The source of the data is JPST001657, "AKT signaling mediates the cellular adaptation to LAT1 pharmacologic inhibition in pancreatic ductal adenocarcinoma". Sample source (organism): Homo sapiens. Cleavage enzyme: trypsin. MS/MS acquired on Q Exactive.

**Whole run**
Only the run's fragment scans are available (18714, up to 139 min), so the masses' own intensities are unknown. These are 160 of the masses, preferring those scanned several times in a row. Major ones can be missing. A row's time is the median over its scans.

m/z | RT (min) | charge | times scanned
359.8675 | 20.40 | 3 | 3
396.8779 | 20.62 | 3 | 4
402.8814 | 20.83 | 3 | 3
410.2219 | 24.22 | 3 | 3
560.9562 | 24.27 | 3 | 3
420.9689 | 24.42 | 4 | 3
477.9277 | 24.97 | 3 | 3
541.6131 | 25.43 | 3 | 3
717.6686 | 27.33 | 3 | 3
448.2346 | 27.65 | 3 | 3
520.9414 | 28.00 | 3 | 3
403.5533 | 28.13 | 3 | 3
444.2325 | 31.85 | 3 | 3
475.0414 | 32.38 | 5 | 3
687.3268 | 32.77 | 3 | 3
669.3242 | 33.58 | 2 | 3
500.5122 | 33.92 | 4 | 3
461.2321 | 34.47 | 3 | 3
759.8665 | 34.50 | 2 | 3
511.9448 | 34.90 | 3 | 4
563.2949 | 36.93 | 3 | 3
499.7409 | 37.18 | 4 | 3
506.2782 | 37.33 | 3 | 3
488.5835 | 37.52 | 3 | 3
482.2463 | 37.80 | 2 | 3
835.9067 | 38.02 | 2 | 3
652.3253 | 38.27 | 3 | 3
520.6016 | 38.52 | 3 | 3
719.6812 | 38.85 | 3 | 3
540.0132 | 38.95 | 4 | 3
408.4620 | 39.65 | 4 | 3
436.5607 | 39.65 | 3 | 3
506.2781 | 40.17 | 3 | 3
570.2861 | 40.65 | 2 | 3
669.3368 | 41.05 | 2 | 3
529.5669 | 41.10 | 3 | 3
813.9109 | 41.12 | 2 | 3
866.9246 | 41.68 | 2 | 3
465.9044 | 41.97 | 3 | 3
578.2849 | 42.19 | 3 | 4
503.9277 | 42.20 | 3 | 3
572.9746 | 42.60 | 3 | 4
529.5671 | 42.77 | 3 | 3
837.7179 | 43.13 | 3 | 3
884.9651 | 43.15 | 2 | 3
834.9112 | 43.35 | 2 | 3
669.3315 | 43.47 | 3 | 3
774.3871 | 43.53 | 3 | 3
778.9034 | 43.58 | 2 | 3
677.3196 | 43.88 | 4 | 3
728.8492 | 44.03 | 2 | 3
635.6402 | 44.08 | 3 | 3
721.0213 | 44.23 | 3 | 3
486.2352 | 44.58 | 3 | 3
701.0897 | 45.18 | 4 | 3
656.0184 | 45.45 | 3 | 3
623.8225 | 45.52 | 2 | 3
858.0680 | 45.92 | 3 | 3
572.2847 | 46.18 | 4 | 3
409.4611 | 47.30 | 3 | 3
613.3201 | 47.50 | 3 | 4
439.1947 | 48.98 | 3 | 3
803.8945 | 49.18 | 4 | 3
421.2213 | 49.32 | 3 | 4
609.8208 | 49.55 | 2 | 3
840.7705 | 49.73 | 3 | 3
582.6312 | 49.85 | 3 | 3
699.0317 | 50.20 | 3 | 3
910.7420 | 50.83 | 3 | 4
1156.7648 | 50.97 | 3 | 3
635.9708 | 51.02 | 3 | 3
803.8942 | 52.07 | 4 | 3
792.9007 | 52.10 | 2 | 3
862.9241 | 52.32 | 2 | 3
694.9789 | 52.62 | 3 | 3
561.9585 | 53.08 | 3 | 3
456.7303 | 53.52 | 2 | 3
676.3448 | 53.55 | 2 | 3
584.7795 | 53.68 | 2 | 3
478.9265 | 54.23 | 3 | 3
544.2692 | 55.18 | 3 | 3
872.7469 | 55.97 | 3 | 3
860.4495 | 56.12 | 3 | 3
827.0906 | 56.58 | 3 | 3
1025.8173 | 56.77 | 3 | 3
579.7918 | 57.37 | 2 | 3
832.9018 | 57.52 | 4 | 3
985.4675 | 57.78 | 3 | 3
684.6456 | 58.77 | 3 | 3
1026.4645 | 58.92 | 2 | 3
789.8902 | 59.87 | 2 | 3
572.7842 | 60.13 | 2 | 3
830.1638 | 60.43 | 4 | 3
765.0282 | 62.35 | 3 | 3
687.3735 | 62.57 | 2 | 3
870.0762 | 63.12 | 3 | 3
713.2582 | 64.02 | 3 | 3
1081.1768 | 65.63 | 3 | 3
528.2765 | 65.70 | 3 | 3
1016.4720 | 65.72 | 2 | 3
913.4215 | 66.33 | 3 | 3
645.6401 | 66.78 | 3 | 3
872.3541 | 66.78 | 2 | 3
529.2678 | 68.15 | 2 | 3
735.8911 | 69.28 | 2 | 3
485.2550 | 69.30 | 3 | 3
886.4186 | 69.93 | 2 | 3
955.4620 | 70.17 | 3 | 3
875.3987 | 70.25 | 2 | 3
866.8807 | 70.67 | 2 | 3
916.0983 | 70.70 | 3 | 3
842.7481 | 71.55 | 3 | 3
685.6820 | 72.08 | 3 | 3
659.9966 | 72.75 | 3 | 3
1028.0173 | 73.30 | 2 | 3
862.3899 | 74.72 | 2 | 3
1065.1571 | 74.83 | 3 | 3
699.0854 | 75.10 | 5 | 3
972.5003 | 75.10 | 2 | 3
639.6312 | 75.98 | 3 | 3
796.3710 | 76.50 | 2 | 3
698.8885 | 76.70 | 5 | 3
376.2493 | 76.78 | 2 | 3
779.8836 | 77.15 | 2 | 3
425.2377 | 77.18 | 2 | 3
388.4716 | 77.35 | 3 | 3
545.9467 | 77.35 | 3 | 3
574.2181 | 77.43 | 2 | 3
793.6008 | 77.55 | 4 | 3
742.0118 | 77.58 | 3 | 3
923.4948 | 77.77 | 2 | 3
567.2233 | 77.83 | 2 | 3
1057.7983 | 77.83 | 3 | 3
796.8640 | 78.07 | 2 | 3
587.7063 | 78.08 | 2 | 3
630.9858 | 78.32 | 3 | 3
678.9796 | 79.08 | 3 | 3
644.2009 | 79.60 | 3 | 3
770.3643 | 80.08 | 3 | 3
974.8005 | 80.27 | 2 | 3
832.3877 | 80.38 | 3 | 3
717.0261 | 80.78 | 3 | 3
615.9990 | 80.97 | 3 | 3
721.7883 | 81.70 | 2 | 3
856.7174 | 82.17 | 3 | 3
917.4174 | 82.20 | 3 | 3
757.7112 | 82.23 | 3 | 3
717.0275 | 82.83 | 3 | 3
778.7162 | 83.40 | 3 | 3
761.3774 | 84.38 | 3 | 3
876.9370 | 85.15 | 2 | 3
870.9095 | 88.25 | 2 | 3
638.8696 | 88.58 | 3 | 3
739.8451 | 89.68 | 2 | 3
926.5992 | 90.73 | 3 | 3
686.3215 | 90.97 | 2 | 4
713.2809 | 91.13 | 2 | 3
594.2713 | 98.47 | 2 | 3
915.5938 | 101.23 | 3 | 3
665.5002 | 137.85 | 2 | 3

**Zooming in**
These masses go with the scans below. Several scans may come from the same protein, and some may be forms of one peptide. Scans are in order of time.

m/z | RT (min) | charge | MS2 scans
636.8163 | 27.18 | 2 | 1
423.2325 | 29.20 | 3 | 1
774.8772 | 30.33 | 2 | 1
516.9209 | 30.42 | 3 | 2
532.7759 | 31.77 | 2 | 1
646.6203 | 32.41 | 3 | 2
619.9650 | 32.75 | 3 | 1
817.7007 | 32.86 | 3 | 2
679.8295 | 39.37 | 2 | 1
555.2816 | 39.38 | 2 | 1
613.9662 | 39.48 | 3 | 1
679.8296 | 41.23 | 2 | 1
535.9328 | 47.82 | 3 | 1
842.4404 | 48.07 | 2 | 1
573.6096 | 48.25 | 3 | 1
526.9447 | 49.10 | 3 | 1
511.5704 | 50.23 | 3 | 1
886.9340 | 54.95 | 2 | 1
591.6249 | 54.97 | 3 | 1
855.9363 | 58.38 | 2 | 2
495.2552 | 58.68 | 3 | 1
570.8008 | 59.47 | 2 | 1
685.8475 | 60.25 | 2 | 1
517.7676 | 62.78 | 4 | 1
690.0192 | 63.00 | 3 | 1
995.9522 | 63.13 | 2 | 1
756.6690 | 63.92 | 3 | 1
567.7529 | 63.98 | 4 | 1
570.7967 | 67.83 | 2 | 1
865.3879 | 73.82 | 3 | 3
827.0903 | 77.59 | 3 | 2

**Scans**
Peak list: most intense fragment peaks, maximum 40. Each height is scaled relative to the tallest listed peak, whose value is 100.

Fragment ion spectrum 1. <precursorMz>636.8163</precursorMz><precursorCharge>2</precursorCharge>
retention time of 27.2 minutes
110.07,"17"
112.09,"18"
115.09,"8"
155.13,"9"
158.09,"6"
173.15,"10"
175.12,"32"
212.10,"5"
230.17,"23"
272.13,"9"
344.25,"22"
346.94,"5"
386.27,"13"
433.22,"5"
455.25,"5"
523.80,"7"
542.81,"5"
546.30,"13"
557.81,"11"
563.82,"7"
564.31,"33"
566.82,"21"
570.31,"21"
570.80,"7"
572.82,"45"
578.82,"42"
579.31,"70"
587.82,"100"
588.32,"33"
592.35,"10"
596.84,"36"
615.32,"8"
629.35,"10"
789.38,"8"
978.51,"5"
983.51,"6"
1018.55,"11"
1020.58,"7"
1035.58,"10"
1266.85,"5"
Peak annotations:
  112.09 immonium R-NH3
  158.09 y1-NH3
  175.12 y1
  230.17 tag ion
  272.13 y2-NH3
  386.27 b1
  433.22 y4
  546.30 y5
  587.82 p-H3PO4++
  615.32 y6-H3PO4
  629.35 b4-H3PO4
  789.38 y8-H3PO4
Suggested sequence: [TMT6plex]-RSSS[Phospho]LGSNR
P(correct): 0.90

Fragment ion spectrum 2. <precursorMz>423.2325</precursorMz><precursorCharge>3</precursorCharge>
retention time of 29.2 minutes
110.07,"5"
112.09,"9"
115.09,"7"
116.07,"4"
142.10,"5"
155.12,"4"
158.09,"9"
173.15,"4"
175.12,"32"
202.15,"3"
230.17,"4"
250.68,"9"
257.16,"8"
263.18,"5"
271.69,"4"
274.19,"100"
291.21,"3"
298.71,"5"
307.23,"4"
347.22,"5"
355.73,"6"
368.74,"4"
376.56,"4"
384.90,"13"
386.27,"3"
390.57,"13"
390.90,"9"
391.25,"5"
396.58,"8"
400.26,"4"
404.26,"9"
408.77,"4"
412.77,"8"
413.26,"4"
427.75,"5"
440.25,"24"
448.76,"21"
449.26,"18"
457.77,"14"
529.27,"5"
Peak annotations:
  112.09 immonium R-NH3
  158.09 y1-NH3
  175.12 y1
  230.17 tag ion
  257.16 y2-NH3
  263.18 b2-NH3++
  271.69 b2++
  274.19 y2
  355.73 b4-H3PO4++
  386.27 b1
  390.57 p-H3PO4+++
  391.25 b5-H3PO4++
  448.76 b6-H3PO4++
  529.27 y5-H3PO4
Suggested sequence: [TMT6plex]-RRVS[Phospho]ADVR
P(correct): 0.99

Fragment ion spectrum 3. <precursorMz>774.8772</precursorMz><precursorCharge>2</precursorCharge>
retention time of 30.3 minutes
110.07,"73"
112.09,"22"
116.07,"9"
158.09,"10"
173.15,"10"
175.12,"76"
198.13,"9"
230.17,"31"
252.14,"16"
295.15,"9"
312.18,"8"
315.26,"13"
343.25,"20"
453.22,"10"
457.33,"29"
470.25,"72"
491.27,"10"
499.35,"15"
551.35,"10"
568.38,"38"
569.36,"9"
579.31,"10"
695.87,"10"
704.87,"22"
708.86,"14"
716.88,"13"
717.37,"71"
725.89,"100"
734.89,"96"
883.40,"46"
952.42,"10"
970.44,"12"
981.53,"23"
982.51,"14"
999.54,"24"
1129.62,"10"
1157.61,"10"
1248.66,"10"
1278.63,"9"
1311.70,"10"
Peak annotations:
  110.07 immonium H
  112.09 immonium R-NH3
  158.09 y1-NH3
  175.12 y1
  230.17 tag ion
  295.15 y2-NH3
  312.18 y2
  315.26 a1
  343.25 b1
  453.22 y4-NH3
  470.25 y4
  491.27 b7-H3PO4++
  499.35 b2
  568.38 b3-H3PO4
  725.89 p-H3PO4++
  883.40 y8
  952.42 y9-H3PO4
  981.53 b7-H3PO4
Suggested sequence: [TMT6plex]-LRS[Phospho]PSNDSAHR
P(correct): 0.95

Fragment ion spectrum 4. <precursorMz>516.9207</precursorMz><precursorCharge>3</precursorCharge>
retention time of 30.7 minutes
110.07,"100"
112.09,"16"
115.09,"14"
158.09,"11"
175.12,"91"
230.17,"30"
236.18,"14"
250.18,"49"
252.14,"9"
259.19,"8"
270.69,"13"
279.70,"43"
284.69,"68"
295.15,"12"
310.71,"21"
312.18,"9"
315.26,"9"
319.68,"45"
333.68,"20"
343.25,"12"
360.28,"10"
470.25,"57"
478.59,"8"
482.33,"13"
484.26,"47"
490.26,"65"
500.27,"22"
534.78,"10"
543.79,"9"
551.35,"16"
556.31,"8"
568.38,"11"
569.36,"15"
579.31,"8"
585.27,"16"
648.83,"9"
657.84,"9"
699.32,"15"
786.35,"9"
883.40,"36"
Same neutral mass as scan 3, at another charge and at about the same time. The peaks in common include that scan's b1, y1, y2, y4 and y8.
Peak annotations:
  110.07 immonium H
  112.09 immonium R-NH3
  158.09 y1-NH3
  175.12 y1
  230.17 tag ion
  250.18 b2++
  284.69 b3-H3PO4++
  295.15 y2-NH3
  312.18 y2
  315.26 a1
  333.68 b3++
  343.25 b1
  470.25 y4
  482.33 b2-NH3
  484.26 p-H3PO4+++
  534.78 b8-H3PO4++
  568.38 b3-H3PO4
  585.27 y5
  699.32 y6
  786.35 y7
  883.40 y8
Suggested sequence: [TMT6plex]-LRS[Phospho]PSNDSAHR
P(correct): 0.99

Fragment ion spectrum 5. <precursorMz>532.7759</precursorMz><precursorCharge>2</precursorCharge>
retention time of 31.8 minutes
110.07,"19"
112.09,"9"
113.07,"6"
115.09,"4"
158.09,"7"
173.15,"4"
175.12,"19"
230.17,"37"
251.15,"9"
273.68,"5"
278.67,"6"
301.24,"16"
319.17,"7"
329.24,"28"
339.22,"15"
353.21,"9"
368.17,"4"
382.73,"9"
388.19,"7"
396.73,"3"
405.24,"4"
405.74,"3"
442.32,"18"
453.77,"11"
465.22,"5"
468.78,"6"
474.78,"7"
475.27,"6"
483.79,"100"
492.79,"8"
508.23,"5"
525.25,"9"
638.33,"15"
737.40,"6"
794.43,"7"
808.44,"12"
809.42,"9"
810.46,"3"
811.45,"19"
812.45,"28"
Peak annotations:
  110.07 immonium H
  112.09 immonium R-NH3
  158.09 y1-NH3
  175.12 y1
  230.17 tag ion
  251.15 internal LH
  301.24 a1
  319.17 y3
  329.24 b1
  353.21 b5-H3PO4++
  388.19 y4-H3PO4
  396.73 b6-H3PO4++
  442.32 b2
  483.79 p-H3PO4++
  525.25 y5-H3PO4
  638.33 y6-H3PO4
Suggested sequence: [TMT6plex]-VLHS[Phospho]GSR
P(correct): 0.95

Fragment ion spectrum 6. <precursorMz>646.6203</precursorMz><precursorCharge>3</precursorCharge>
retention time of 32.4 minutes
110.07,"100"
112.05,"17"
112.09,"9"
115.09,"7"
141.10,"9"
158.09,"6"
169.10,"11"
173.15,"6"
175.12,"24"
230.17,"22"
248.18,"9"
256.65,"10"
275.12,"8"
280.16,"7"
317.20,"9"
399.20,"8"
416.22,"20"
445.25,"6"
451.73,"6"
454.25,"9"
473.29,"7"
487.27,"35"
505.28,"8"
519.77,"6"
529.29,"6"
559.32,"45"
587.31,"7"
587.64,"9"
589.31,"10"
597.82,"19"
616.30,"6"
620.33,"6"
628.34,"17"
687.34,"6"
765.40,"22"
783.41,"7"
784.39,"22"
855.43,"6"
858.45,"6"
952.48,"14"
Peak annotations:
  110.07 immonium H
  112.09 immonium R-NH3
  141.10 internal PA-CO
  158.09 y1-NH3
  169.10 internal PA
  175.12 y1
  230.17 tag ion
  275.12 internal HH
  280.16 y5++
  317.20 b1
  445.25 y4-NH3
  451.73 y8-H3PO4++
  487.27 b3-H3PO4
  559.32 y5
  628.34 y6-H3PO4
  765.40 y7-H3PO4
Suggested sequence: [TMT6plex]-STS[Phospho]PAGQHHS[Phospho]PISSR
P(correct): 0.75
Other candidates: [TMT6plex]-ST[Phospho]SPAGQHHS[Phospho]PISSR 0.20
These differ only in where the modification sits.

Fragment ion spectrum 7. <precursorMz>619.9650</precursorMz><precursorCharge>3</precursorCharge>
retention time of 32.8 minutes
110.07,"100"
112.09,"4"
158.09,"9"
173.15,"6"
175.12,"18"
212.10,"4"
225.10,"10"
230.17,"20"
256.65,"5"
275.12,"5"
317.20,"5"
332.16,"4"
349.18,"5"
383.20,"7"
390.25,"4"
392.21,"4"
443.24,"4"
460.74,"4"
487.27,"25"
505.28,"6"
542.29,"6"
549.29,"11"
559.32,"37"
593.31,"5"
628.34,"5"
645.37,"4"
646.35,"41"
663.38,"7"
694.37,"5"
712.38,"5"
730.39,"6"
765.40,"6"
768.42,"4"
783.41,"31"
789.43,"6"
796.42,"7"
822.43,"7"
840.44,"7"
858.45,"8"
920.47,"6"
Peak annotations:
  110.07 immonium H
  112.09 immonium R-NH3
  158.09 y1-NH3
  175.12 y1
  225.10 internal HS
  230.17 tag ion
  275.12 internal HH
  317.20 b1
  332.16 y3-NH3
  349.18 y3
  383.20 y7-H2O++
  390.25 a2
  392.21 y7++
  460.74 y8++
  487.27 b3-H3PO4
  542.29 y5-NH3
  559.32 y5
  628.34 y6-H2O
  646.35 y6
  712.38 b6-H3PO4
  765.40 y7-H2O
  783.41 y7
  840.44 b7-H3PO4
  920.47 y8
Suggested sequence: [TMT6plex]-STS[Phospho]PAGQHHSPISSR
P(correct): 0.75
Other candidates: [TMT6plex]-ST[Phospho]SPAGQHHSPISSR 0.20
These differ only in where the modification sits.

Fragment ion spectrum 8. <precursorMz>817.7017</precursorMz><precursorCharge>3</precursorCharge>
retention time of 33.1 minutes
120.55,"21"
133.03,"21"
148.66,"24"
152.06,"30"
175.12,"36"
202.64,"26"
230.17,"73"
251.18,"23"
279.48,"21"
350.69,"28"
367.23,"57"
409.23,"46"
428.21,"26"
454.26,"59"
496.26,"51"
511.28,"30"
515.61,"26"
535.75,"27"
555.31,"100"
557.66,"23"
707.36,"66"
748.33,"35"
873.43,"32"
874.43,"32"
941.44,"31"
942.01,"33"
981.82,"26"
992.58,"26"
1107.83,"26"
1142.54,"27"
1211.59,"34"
Peak annotations:
  175.12 y1
  230.17 tag ion
  367.23 b1
  409.23 y3
  454.26 b2
  496.26 y4
  555.31 b3
  707.36 y6
  873.43 y8-H3PO4
  874.43 y8-H3PO4 13C
  1211.59 y12-H3PO4
Suggested sequence: [TMT6plex]-HSTPSNSSNPSGPPS[Phospho]PNSPHR as its M+1 isotope
P(correct): 0.85

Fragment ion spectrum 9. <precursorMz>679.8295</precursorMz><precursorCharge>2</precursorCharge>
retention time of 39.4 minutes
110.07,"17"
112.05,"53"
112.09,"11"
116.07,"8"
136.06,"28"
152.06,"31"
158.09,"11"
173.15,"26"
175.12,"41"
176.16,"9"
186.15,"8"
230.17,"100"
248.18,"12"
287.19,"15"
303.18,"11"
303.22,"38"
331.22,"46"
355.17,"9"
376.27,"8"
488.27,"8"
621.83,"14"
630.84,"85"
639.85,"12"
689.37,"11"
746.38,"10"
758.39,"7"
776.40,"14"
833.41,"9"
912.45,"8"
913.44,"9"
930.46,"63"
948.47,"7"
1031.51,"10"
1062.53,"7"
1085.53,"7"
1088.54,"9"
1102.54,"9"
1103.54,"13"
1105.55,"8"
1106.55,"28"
Peak annotations:
  112.09 immonium R-NH3
  158.09 y1-NH3
  175.12 y1
  230.17 tag ion
  303.18 y2
  303.22 a1
  331.22 b1
  630.84 p-H3PO4++
  689.37 b5
  746.38 y7-H3PO4
  758.39 b6-H2O
  776.40 b6
  833.41 y8-H3PO4
  930.46 y9-H3PO4
Suggested sequence: [TMT6plex]-TPSSSSLS[Phospho]QR
P(correct): 0.90
Other candidates: [TMT6plex]-TPSSSS[Phospho]LSQR 0.10
These differ only in where the modification sits.

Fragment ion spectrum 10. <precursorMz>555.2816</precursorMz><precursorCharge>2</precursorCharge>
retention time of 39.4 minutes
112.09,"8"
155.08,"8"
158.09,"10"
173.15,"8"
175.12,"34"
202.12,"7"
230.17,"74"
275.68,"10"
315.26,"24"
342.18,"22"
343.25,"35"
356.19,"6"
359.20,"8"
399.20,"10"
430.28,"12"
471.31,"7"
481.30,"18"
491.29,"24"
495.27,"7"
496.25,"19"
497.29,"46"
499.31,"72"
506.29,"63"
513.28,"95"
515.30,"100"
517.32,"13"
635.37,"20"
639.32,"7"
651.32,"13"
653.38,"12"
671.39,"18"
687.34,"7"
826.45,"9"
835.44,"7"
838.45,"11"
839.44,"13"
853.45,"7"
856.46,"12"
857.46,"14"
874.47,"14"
Peak annotations:
  112.09 immonium R-NH3
  155.08 internal PG
  158.09 y1-NH3
  175.12 y1
  230.17 tag ion
  315.26 a1
  342.18 y3-NH3
  343.25 b1
  359.20 y3
  399.20 y4-NH3
  430.28 b2
  495.27 y5-H2O
  496.25 y5-NH3
  499.31 b3-H3PO4
  506.29 p-H3PO4++
  513.28 y5
  653.38 b5-H3PO4
Suggested sequence: [TMT6plex]-LSS[Phospho]PGPSR
P(correct): 0.99

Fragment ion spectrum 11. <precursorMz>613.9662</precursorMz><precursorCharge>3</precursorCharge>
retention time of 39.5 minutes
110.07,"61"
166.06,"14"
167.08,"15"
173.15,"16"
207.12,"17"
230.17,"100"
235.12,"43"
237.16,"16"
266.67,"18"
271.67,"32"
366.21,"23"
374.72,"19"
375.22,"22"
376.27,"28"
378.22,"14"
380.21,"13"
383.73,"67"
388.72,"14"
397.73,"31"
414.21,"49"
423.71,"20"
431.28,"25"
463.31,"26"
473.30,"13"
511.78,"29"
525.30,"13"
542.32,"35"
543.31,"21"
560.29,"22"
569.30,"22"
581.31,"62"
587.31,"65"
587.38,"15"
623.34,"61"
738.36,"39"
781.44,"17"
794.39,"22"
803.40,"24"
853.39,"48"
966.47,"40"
Peak annotations:
  110.07 immonium H
  207.12 internal PH-CO
  230.17 tag ion
  235.12 internal PH
  237.16 b2++
  271.67 b3-H3PO4++
  376.27 y1
  388.72 b5-H3PO4++
  463.31 y2
  473.30 b2
  542.32 b3-H3PO4
  560.29 b8-H3PO4++
  581.31 p-H3PO4+++
  623.34 y3
  738.36 y4
  853.39 y5
  966.47 y6
Suggested sequence: [TMT6plex]-SRS[Phospho]PHLDDC[Carbamidomethyl]SK[TMT6plex]
P(correct): 0.98

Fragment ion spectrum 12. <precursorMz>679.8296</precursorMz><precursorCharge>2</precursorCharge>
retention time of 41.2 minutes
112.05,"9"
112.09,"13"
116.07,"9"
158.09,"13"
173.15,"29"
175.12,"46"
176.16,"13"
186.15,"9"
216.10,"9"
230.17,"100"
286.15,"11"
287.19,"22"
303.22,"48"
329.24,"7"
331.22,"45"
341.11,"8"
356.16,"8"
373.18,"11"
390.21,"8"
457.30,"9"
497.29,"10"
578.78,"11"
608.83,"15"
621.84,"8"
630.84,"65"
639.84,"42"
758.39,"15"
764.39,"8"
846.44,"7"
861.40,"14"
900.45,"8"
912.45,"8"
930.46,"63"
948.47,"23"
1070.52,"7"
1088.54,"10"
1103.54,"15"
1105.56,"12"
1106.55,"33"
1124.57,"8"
Peak annotations:
  112.09 immonium R-NH3
  158.09 y1-NH3
  175.12 y1
  216.10 internal SQ
  230.17 tag ion
  286.15 y2-NH3
  303.22 a1
  331.22 b1
  373.18 y3-NH3
  390.21 y3
  497.29 b3-H3PO4
  630.84 p-H3PO4++
  758.39 b6-H3PO4
  764.39 y7
  930.46 y9-H3PO4
Suggested sequence: [TMT6plex]-TPS[Phospho]SSSLSQR
P(correct): 0.90

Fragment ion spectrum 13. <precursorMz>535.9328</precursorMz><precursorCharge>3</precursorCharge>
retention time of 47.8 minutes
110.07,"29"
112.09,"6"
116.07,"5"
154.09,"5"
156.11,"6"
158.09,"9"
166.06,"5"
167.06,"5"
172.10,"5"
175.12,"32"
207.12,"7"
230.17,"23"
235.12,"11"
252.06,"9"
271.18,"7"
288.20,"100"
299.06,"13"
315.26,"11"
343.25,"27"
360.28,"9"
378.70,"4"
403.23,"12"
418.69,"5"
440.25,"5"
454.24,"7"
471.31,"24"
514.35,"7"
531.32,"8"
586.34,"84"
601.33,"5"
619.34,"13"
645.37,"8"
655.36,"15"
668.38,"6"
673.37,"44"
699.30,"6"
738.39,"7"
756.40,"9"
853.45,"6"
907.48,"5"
Peak annotations: no ion series assigned
Suggested sequence: not identified

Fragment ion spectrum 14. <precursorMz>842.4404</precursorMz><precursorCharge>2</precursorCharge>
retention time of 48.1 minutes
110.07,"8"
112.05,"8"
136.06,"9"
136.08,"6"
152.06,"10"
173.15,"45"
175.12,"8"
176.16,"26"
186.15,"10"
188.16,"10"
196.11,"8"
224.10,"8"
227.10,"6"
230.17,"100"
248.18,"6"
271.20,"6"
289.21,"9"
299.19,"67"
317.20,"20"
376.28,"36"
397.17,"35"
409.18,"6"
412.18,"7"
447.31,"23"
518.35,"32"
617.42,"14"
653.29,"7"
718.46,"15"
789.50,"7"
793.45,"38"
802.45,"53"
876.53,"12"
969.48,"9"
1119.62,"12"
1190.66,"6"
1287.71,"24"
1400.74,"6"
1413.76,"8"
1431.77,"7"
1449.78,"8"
Peak annotations:
  230.17 tag ion
  376.28 y1
  397.17 b1
  412.18 internal PAGGE
  447.31 y2
  518.35 y3
  617.42 y4
  718.46 y5
  789.50 y6
  793.45 p-H3PO4++
  876.53 y7
  969.48 b9-H3PO4
  1119.62 y10
  1190.66 y11
  1287.71 y12
Suggested sequence: [TMT6plex]-S[Phospho]PAGGESATVAAK[TMT6plex]
P(correct): 0.99

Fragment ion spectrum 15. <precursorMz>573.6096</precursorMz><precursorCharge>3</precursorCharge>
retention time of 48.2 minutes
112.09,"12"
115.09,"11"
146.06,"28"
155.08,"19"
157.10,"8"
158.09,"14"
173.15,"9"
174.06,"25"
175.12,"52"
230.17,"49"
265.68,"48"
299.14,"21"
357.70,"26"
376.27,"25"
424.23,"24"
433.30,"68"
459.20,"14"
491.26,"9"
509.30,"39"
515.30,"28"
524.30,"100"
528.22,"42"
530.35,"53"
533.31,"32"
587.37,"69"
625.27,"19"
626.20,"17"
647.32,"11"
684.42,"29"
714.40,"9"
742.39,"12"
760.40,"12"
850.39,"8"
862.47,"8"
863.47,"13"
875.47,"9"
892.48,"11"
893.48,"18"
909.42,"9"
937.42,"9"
Peak annotations:
  112.09 immonium R-NH3
  146.06 a1
  155.08 internal PG
  174.06 b1
  230.17 tag ion
  265.68 y3++
  376.27 y1
  433.30 y2
  459.20 b3
  528.22 b4-H3PO4
  530.35 y3
  587.37 y4
  625.27 b5-H3PO4
  626.20 b4
  684.42 y5
  850.39 b7-H3PO4
  937.42 b8-H3PO4
Suggested sequence: [Acetyl]-MERS[Phospho]PPQSPGPGK[TMT6plex]
P(correct): 0.98

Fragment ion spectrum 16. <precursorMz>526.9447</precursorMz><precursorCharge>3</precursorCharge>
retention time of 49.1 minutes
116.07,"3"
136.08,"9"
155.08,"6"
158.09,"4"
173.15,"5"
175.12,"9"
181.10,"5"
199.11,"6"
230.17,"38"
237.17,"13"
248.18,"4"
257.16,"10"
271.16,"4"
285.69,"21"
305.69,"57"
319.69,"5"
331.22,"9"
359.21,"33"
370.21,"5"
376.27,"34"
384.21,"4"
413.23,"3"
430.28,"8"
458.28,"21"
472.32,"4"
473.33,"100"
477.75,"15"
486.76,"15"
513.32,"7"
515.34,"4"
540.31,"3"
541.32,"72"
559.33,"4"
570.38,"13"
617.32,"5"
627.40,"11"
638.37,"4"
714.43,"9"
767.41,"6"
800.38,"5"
Peak annotations:
  155.08 internal GP
  230.17 tag ion
  237.17 y2++
  285.69 y3++
  305.69 y4-NH3++
  331.22 a1
  359.21 b1
  376.27 y1
  413.23 y6-H2O++
  430.28 a2
  458.28 b2
  473.33 y2
  541.32 b3-H3PO4
  570.38 y3
  627.40 y4
  638.37 b4-H3PO4
  714.43 y5
  767.41 b5-H3PO4
Suggested sequence: [TMT6plex]-EVT[Phospho]PESGPPK[TMT6plex]
P(correct): 0.99

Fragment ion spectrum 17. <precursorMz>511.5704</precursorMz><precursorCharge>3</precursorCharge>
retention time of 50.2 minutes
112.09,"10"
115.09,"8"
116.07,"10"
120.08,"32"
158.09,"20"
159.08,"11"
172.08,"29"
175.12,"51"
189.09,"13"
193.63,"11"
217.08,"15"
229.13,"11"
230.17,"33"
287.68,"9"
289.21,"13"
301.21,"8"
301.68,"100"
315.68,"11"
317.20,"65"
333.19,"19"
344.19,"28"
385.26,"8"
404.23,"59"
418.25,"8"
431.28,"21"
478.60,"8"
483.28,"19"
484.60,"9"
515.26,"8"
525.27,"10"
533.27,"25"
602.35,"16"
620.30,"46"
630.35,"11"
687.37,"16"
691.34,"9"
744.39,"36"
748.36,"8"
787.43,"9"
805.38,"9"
Peak annotations:
  112.09 immonium R-NH3
  120.08 immonium F
  158.09 y1-NH3
  159.08 internal AS
  175.12 y1
  189.09 internal SE-CO
  217.08 internal SE
  229.13 y2-NH3
  230.17 tag ion
  289.21 a1
  317.20 b1
  333.19 y3
  404.23 y4
  483.28 b3-H3PO4
  515.26 y5-H2O
  533.27 y5
  620.30 y6
  630.35 b4-H3PO4
  687.37 b5-H3PO4
  691.34 y7
  744.39 b6-H3PO4
  748.36 y8
  805.38 y9
Suggested sequence: [TMT6plex]-SPS[Phospho]FGGASEASAR
P(correct): 0.95

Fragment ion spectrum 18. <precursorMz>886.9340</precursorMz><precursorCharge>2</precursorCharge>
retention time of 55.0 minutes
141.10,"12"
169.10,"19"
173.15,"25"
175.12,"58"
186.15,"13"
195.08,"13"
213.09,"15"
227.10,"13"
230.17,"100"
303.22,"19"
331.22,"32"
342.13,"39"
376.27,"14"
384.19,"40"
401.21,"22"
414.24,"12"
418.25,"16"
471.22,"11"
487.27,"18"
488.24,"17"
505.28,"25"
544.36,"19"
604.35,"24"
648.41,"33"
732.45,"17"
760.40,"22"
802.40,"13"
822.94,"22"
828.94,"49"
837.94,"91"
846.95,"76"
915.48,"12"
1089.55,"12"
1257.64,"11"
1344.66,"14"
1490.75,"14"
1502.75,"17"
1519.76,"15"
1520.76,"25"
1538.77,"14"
Peak annotations:
  175.12 y1
  227.10 internal PE
  230.17 tag ion
  303.22 a1
  331.22 b1
  384.19 y3-NH3
  401.21 y3
  418.25 b2
  471.22 y4-NH3
  487.27 b3-H2O
  488.24 y4
  505.28 b3
  604.35 b4
  760.40 b6-H3PO4
  802.40 y7
  837.94 p-H3PO4++
  915.48 y8
  1257.64 y12-H3PO4
  1344.66 y13-H3PO4
Suggested sequence: [TMT6plex]-TSSVSS[Phospho]ISQVSPER
P(correct): 0.60
Other candidates: [TMT6plex]-TSSVS[Phospho]SISQVSPER 0.35
These differ only in where the modification sits.

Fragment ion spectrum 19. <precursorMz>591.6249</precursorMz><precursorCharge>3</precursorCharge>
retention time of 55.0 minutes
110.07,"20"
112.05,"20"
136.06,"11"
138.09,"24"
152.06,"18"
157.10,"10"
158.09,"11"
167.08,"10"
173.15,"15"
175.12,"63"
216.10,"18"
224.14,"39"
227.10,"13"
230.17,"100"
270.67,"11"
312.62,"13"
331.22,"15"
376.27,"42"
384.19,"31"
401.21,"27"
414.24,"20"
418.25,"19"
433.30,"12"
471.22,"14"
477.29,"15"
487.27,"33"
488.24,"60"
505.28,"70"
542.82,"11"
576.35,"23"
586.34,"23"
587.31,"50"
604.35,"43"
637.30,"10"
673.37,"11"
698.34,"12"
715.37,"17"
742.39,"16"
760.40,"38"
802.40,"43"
Peak annotations:
  158.09 y1-NH3
  175.12 y1
  216.10 internal SQ
  227.10 internal PE
  230.17 tag ion
  331.22 b1
  384.19 y3-NH3
  401.21 y3
  418.25 b2
  471.22 y4-NH3
  477.29 a3
  487.27 b3-H2O
  488.24 y4
  505.28 b3
  576.35 a4
  586.34 b4-H2O
  587.31 y5
  604.35 b4
  673.37 b5-H2O
  698.34 y6-NH3
  715.37 y6
  760.40 b6-H3PO4
  802.40 y7
Suggested sequence: [TMT6plex]-TSSVSS[Phospho]ISQVSPER
P(correct): 0.50
Other candidates: [TMT6plex]-TSSVS[Phospho]SISQVSPER 0.45
These differ only in where the modification sits.

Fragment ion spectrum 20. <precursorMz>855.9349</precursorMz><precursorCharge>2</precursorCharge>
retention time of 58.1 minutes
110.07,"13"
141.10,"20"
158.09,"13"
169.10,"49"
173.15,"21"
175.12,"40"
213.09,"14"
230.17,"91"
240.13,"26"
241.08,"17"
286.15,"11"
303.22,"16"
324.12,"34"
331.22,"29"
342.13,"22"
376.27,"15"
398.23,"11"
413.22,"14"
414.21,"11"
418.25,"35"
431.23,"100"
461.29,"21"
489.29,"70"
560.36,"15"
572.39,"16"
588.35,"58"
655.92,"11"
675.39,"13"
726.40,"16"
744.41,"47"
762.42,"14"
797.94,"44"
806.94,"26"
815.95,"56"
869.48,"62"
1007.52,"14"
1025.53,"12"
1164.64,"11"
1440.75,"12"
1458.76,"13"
Peak annotations:
  158.09 y1-NH3
  175.12 y1
  230.17 tag ion
  286.15 y2-NH3
  303.22 a1
  331.22 b1
  413.22 y3-H2O
  414.21 y3-NH3
  418.25 b2
  431.23 y3
  461.29 a3
  489.29 b3
  560.36 a4
  588.35 b4
  675.39 b5
  744.41 b6-H3PO4
  806.94 p-H3PO4++
  869.48 y7
  1025.53 y9-H3PO4
Suggested sequence: [TMT6plex]-TSAVSS[Phospho]PLLDQQR
P(correct): 0.98

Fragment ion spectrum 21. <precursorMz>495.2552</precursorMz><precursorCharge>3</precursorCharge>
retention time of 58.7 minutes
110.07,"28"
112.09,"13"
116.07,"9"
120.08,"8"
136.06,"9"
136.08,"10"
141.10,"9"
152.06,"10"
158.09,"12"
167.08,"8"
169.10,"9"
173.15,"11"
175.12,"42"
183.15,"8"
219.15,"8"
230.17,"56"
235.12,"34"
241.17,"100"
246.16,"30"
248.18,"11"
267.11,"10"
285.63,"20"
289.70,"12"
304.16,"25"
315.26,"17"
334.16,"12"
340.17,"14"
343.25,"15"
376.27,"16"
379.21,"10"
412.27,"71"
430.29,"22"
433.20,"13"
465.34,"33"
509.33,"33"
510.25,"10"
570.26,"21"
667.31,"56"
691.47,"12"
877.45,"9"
Peak annotations:
  110.07 immonium H
  112.09 immonium R-NH3
  158.09 y1-NH3
  175.12 y1
  230.17 tag ion
  235.12 internal PH
  267.11 internal HE
  285.63 y4++
  304.16 y2
  315.26 a1
  334.16 y5++
  343.25 b1
  412.27 b2-H3PO4
  433.20 y3
  509.33 b3-H3PO4
  510.25 b2
  570.26 y4
  667.31 y5
  877.45 y7
Suggested sequence: [TMT6plex]-LS[Phospho]PPLPHEER
P(correct): 0.99

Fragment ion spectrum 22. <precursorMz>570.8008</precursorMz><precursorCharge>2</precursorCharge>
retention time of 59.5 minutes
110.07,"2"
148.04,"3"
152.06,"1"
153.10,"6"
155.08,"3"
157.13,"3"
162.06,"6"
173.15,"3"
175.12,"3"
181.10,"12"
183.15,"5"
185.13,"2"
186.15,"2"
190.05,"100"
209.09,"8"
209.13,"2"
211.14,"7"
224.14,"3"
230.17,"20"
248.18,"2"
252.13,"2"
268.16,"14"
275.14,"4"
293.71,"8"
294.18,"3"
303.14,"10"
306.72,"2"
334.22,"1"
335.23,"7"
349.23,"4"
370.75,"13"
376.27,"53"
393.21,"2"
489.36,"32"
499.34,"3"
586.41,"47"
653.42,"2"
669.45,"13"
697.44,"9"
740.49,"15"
Peak annotations:
  157.13 internal IA-CO
  162.06 a1
  183.15 internal PL-CO
  185.13 internal IA
  190.05 b1
  211.14 internal PL
  230.17 tag ion
  275.14 a2
  303.14 b2
  335.23 y4-H3PO4++
  370.75 y5-H3PO4++
  376.27 y1
  489.36 y2
  586.41 y3
  669.45 y4-H3PO4
  740.49 y5-H3PO4
Suggested sequence: [Acetyl]-M[Oxidation]IAT[Phospho]PLK[TMT6plex]
P(correct): 0.99

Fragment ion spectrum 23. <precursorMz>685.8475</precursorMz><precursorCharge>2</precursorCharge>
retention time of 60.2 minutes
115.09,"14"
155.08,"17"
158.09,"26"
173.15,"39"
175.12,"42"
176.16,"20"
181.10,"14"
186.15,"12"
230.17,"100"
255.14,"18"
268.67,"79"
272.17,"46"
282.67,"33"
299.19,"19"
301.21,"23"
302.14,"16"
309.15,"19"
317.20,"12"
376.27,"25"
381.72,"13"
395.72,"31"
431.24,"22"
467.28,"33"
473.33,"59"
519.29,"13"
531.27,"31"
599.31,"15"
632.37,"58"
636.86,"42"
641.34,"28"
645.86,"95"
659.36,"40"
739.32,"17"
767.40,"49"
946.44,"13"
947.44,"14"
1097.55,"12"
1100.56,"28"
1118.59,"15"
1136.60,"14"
Peak annotations:
  158.09 y1-NH3
  175.12 y1
  230.17 tag ion
  302.14 y3-NH3
  519.29 y5
  632.37 y6
  636.86 p-H3PO4++
  641.34 b4-H3PO4
  739.32 b4
Suggested sequence: [TMT6plex]-S[Phospho]NLDITVGSR
P(correct): 0.90

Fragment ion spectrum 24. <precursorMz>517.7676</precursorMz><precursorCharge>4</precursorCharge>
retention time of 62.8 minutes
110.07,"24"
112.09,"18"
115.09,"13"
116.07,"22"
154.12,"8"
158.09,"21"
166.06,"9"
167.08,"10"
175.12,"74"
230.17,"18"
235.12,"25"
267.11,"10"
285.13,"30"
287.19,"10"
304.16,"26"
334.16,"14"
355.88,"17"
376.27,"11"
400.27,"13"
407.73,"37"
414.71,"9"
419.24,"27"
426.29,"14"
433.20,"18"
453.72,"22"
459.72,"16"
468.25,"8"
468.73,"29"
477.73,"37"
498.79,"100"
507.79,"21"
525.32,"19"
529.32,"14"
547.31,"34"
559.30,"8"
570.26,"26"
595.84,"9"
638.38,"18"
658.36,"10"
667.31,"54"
Relative to scan 21, this peptide measures about 584.30 Da heavier. Recurring here: that scan's y1, y2, y3, y4, y5 and y5++.
Peak annotations:
  110.07 immonium H
  112.09 immonium R-NH3
  158.09 y1-NH3
  175.12 y1
  230.17 tag ion
  235.12 internal PH
  267.11 internal HE
  287.19 b1
  304.16 y2
  334.16 y5++
  400.27 b2
  407.73 b5++
  433.20 y3
  498.79 b7-H3PO4++
  529.32 b3
  547.31 b8-H3PO4++
  570.26 y4
  595.84 b9-H3PO4++
  658.36 b4
  667.31 y5
Suggested sequence: [TMT6plex]-GLEERLS[Phospho]PPLPHEER
P(correct): 0.99

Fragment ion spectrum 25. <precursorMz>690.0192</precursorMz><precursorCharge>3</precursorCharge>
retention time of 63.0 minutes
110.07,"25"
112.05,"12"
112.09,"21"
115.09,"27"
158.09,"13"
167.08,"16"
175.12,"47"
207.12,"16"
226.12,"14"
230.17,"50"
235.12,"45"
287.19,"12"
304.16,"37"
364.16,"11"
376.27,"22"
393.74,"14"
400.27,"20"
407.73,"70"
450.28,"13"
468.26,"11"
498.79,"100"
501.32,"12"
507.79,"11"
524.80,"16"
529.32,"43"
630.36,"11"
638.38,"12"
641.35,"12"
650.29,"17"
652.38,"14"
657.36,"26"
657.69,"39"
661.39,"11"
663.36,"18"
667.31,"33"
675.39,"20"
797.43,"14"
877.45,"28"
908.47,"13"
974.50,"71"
Same neutral mass as scan 24, at another charge and at about the same time. Shared peaks include that scan's b1, b2, b3, b5++, y1, y2 and y5.
Peak annotations:
  110.07 immonium H
  112.09 immonium R-NH3
  158.09 y1-NH3
  175.12 y1
  207.12 internal PH-CO
  230.17 tag ion
  235.12 internal PH
  287.19 b1
  304.16 y2
  364.16 internal PHE
  400.27 b2
  407.73 b5++
  498.79 b7-H3PO4++
  501.32 a3
  529.32 b3
  650.29 y5-NH3
  652.38 b10-H3PO4++
  657.36 p-H3PO4+++
  657.69 p-H3PO4+++ 13C
  667.31 y5
  797.43 b5-NH3
  877.45 y7
  974.50 y8
Suggested sequence: [TMT6plex]-GLEERLS[Phospho]PPLPHEER
P(correct): 0.99

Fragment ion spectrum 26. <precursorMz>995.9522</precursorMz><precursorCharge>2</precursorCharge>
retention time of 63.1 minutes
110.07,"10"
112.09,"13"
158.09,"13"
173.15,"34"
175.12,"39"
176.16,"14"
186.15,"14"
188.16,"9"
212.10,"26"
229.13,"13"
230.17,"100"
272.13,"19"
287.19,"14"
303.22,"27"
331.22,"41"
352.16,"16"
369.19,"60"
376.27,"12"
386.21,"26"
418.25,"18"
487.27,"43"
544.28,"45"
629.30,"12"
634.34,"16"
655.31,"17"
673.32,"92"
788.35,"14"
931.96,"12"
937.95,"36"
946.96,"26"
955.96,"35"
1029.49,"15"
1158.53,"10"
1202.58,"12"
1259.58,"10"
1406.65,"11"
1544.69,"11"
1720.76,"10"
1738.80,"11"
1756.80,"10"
Peak annotations:
  112.09 immonium R-NH3
  158.09 y1-NH3
  175.12 y1
  212.10 internal PN
  230.17 tag ion
  272.13 y2-NH3
  303.22 a1
  331.22 b1
  369.19 y3-NH3
  386.21 y3
  418.25 b2
  544.28 y5
  634.34 b4-H3PO4
  655.31 y6-H2O
  673.32 y6
  788.35 y7
  946.96 p-H3PO4++
  1029.49 y9
  1158.53 y10
  1259.58 y11
  1406.65 y12
Suggested sequence: [TMT6plex]-TSS[Phospho]FTEQLDEGTPNR
P(correct): 0.95

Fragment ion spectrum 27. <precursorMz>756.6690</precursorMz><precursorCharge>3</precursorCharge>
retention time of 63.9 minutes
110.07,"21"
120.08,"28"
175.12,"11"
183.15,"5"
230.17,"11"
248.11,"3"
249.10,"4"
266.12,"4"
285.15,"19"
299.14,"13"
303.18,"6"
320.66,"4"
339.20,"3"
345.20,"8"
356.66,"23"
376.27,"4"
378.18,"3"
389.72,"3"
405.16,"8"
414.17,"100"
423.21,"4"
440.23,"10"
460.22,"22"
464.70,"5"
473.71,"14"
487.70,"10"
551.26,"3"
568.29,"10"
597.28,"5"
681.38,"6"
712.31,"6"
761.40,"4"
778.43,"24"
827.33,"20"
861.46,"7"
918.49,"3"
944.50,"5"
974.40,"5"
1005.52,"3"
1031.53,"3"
Peak annotations:
  110.07 immonium H
  120.08 immonium F
  175.12 y1
  230.17 tag ion
  266.12 internal QH
  299.14 b3++
  303.18 y2
  339.20 internal PLQ
  345.20 b1
  356.66 b4++
  389.72 y6++
  405.16 b5-H2O++
  414.17 b5++
  423.21 y3-NH3
  440.23 y3
  460.22 b2
  487.70 b6++
  551.26 y4-NH3
  568.29 y4
  597.28 b3
  681.38 y5
  712.31 b4
  761.40 y6-NH3
  778.43 y6
  827.33 b5
  861.46 y7-H3PO4
  974.40 b6
Suggested sequence: [TMT6plex]-DDHDDFFSTT[Phospho]PLQHQR
P(correct): 0.95

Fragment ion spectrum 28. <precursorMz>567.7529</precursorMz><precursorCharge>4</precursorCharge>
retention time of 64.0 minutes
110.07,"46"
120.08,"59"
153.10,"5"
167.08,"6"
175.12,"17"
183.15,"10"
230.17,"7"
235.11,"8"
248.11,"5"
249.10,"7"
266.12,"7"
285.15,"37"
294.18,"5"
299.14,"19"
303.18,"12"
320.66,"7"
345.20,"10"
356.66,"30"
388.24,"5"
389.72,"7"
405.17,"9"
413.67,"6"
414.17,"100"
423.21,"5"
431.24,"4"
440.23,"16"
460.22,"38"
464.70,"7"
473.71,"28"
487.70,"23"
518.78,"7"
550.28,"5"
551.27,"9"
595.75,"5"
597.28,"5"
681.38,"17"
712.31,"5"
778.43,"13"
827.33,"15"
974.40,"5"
Same neutral mass as scan 27, in a different charge state and at about the same time. Recurring here: that scan's b6, b6++, y1, y2, y3, y5, y6 and y6++.
Peak annotations:
  110.07 immonium H
  120.08 immonium F
  175.12 y1
  230.17 tag ion
  235.11 internal FS
  266.12 internal QH
  299.14 b3++
  303.18 y2
  345.20 b1
  356.66 b4++
  389.72 y6++
  405.17 b5-H2O++
  414.17 b5++
  423.21 y3-NH3
  431.24 y7-H3PO4++
  440.23 y3
  460.22 b2
  487.70 b6++
  550.28 y4-H2O
  551.27 y4-NH3
  595.75 b8-H2O++
  597.28 b3
  681.38 y5
  712.31 b4
  778.43 y6
  827.33 b5
  974.40 b6
Suggested sequence: [TMT6plex]-DDHDDFFSTT[Phospho]PLQHQR
P(correct): 0.75
Other candidates: [TMT6plex]-DDHDDFFS[Phospho]TTPLQHQR 0.20
These differ only in where the modification sits.

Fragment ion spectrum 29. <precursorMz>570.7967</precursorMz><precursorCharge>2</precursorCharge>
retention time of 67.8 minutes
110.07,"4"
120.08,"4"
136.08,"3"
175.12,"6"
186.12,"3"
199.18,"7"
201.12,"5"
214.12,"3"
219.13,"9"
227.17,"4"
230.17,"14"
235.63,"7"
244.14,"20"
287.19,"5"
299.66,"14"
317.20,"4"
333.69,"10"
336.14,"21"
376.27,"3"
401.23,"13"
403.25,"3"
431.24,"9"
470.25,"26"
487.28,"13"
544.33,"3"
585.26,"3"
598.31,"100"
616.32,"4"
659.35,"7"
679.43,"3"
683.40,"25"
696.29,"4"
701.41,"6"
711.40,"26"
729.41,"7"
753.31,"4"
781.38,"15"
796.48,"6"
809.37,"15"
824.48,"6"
Peak annotations:
  199.18 internal LL-CO
  201.12 y2-H2O
  219.13 y2
  227.17 internal LL
  230.17 tag ion
  287.19 b1
  401.23 b2
  470.25 b3-H3PO4
  598.31 b4-H3PO4
  696.29 b4
  711.40 b5-H3PO4
  781.38 a5
  809.37 b5
  824.48 b6-H3PO4
Suggested sequence: [TMT6plex]-GNS[Phospho]QLLLS
P(correct): 0.99

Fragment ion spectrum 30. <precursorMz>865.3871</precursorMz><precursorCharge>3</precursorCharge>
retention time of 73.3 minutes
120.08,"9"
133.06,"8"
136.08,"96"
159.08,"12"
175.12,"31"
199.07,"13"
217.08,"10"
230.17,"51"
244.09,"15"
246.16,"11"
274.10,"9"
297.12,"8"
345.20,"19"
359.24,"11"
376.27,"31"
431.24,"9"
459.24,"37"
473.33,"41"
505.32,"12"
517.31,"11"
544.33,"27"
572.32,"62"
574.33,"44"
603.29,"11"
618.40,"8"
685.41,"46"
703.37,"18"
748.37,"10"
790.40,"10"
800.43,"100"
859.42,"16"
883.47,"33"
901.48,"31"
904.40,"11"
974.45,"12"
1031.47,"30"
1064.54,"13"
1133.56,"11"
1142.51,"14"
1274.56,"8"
Peak annotations:
  136.08 immonium Y
  159.08 internal SA
  175.12 y1
  199.07 internal DT-H2O
  217.08 internal DT
  230.17 tag ion
  244.09 internal DQ
  246.16 y2
  274.10 internal SAD
  345.20 b1
  359.24 y3
  431.24 a2
  459.24 b2
  517.31 y5
  544.33 a3
  572.32 b3
  574.33 y6
  685.41 b4
  703.37 y7
  790.40 y8
  800.43 b5
  859.42 y9-H3PO4
  883.47 b6-H2O
  901.48 b6
  974.45 y10-H3PO4
  1031.47 y11-H3PO4
  1064.54 b7
  1133.56 b8-H2O
  1274.56 y13-H3PO4
Suggested sequence: [TMT6plex]-DNLLDTYSADQGDS[Phospho]SEGGTLAR
P(correct): 0.90
Other candidates: [TMT6plex]-DNLLDTYSADQGDSS[Phospho]EGGTLAR 0.10
These differ only in where the modification sits.

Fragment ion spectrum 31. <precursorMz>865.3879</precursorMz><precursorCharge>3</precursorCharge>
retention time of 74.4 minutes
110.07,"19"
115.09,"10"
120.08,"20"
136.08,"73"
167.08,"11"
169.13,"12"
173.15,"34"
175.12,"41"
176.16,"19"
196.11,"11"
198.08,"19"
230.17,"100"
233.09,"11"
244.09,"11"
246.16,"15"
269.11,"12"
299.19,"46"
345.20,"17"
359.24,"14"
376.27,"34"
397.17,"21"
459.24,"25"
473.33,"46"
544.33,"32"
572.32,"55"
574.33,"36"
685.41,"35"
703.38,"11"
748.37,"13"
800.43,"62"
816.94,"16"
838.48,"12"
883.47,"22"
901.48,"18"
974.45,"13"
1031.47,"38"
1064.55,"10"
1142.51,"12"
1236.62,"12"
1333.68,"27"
Same precursor as scan 30. A modification may sit on another residue here, which would move the fragments between the two sites. Shared peaks include scan 30's b5, b6, b7, y1, y2, y3, y6 and y7.
Peak annotations:
  136.08 immonium Y
  175.12 y1
  230.17 tag ion
  244.09 internal DQ
  246.16 y2
  345.20 b1
  359.24 y3
  459.24 b2
  544.33 a3
  572.32 b3
  574.33 y6
  685.41 b4
  703.38 y7
  800.43 b5
  883.47 b6-H2O
  901.48 b6
  974.45 y10-H3PO4
  1031.47 y11-H3PO4
  1064.55 b7
Suggested sequence: [TMT6plex]-DNLLDTYSADQGDSS[Phospho]EGGTLAR
P(correct): 0.55
Other candidates: [TMT6plex]-DNLLDTYSADQGDS[Phospho]SEGGTLAR 0.45
These differ only in where the modification sits.

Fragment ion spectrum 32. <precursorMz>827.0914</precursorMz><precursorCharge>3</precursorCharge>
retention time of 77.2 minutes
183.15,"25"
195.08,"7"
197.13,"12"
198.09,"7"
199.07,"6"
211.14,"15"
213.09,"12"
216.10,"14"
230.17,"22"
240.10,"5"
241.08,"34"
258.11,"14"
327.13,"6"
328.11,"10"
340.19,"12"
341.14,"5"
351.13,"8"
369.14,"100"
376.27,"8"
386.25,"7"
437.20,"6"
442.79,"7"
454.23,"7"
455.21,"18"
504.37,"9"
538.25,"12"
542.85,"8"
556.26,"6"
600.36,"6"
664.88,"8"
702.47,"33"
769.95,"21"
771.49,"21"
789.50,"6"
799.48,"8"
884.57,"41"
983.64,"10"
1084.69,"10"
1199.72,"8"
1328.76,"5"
Peak annotations:
  230.17 tag ion
  771.49 b5
  884.57 b6
  983.64 b7
Suggested sequence: [TMT6plex]-TLLDVLVC[Carbamidomethyl]LYTEC[Carbamidomethyl]SHSALR
P(correct): 0.45

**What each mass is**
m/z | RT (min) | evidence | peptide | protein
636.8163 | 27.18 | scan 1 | [TMT6plex]-RSSS[Phospho]LGSNR | ZC3H13
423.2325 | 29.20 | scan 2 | [TMT6plex]-RRVS[Phospho]ADVR | CASP8AP2
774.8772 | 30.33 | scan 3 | [TMT6plex]-LRS[Phospho]PSNDSAHR | ZC3H13
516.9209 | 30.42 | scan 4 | [TMT6plex]-LRS[Phospho]PSNDSAHR | ZC3H13
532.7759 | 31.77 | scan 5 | [TMT6plex]-VLHS[Phospho]GSR | ZC3H13
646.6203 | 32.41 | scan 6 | [TMT6plex]-STS[Phospho]PAGQHHS[Phospho]PISSR (site uncertain) | ZC3H13
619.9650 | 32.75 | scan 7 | [TMT6plex]-STS[Phospho]PAGQHHSPISSR (site uncertain) | ZC3H13
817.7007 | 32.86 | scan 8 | [TMT6plex]-HSTPSNSSNPSGPPS[Phospho]PNSPHR as its M+1 isotope | CDC42BPB
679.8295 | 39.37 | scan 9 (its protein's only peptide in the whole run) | [TMT6plex]-TPSSSSLS[Phospho]QR (site uncertain) | RACGAP1 (rests on one peptide)
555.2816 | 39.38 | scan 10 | [TMT6plex]-LSS[Phospho]PGPSR | TXNRD3
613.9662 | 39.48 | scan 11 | [TMT6plex]-SRS[Phospho]PHLDDC[Carbamidomethyl]SK[TMT6plex] | CASP8AP2
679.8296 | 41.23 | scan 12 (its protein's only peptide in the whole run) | [TMT6plex]-TPS[Phospho]SSSLSQR | RACGAP1 (rests on one peptide)
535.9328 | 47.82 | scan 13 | no label | -
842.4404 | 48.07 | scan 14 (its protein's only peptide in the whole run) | [TMT6plex]-S[Phospho]PAGGESATVAAK[TMT6plex] | NAA30 (rests on one peptide)
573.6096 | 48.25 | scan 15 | [Acetyl]-MERS[Phospho]PPQSPGPGK[TMT6plex] | TXNRD3
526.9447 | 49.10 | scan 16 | [TMT6plex]-EVT[Phospho]PESGPPK[TMT6plex] | NOP2
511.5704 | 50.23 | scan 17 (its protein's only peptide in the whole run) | [TMT6plex]-SPS[Phospho]FGGASEASAR | TRAPPC12 (rests on one peptide)
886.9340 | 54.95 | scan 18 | [TMT6plex]-TSSVSS[Phospho]ISQVSPER (site uncertain) | PI4KA
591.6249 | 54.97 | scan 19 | [TMT6plex]-TSSVSS[Phospho]ISQVSPER (site uncertain) | PI4KA
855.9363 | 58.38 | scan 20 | [TMT6plex]-TSAVSS[Phospho]PLLDQQR | ZC3H13
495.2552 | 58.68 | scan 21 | [TMT6plex]-LS[Phospho]PPLPHEER | CEP164
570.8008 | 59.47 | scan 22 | [Acetyl]-M[Oxidation]IAT[Phospho]PLK[TMT6plex] | MIS18BP1
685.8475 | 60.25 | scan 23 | [TMT6plex]-S[Phospho]NLDITVGSR | PI4KA
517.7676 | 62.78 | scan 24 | [TMT6plex]-GLEERLS[Phospho]PPLPHEER | CEP164
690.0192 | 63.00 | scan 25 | [TMT6plex]-GLEERLS[Phospho]PPLPHEER | CEP164
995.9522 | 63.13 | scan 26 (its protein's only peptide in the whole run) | [TMT6plex]-TSS[Phospho]FTEQLDEGTPNR | GOLGA4 (rests on one peptide)
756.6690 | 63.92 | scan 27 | [TMT6plex]-DDHDDFFSTT[Phospho]PLQHQR | MIS18BP1
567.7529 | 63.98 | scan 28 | [TMT6plex]-DDHDDFFSTT[Phospho]PLQHQR (site uncertain) | MIS18BP1
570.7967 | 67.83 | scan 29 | [TMT6plex]-GNS[Phospho]QLLLS | NOP2
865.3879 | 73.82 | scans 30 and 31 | [TMT6plex]-DNLLDTYSADQGDS[Phospho]SEGGTLAR (site uncertain) | QSOX2
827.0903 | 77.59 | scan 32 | [TMT6plex]-TLLDVLVC[Carbamidomethyl]LYTEC[Carbamidomethyl]SHSALR (only a guess) | CDC42BPB, if the peptide is right

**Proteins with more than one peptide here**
- Scans 1, 3, 4, 5, 6, 7 and 20: 5 peptides of Zinc finger CCCH domain-containing protein 13 (ZC3H13, Q5T200). These scans cover residues 237-249, 316-330, 1188-1196, 1206-1216 and 1227-1233 of its 1668 residues.
- Scans 2 and 11: 2 peptides of CASP8-associated protein 2 (CASP8AP2, Q9UKL3). These scans cover residues 166-176 and 957-964 of its 1982 residues.
- Scans 10 and 15: 2 peptides of Thioredoxin reductase 3 (TXNRD3, Q86VQ6). These scans cover residues 1-13 and 40-47 of its 643 residues.
- Scans 16 and 29: 2 peptides of 28S rRNA (cytosine(4447)-C(5))-methyltransferase (NOP2, P46087). These scans cover residues 193-202 and 805-812 of its 812 residues.
- Scans 18, 19 and 23: 2 peptides of Phosphatidylinositol 4-kinase alpha (PI4KA, P42356). These scans cover residues 255-268 and 1436-1445 of its 2102 residues.
- Scans 21, 24 and 25: 2 peptides of Centrosomal protein of 164 kDa (CEP164, Q9UPV0). These scans cover residues 466-480 of its 1460 residues.
- Scans 22, 27 and 28: 2 peptides of Mis18-binding protein 1 (MIS18BP1, Q6P0N0). These scans cover residues 1-7 and 984-999 of its 1132 residues.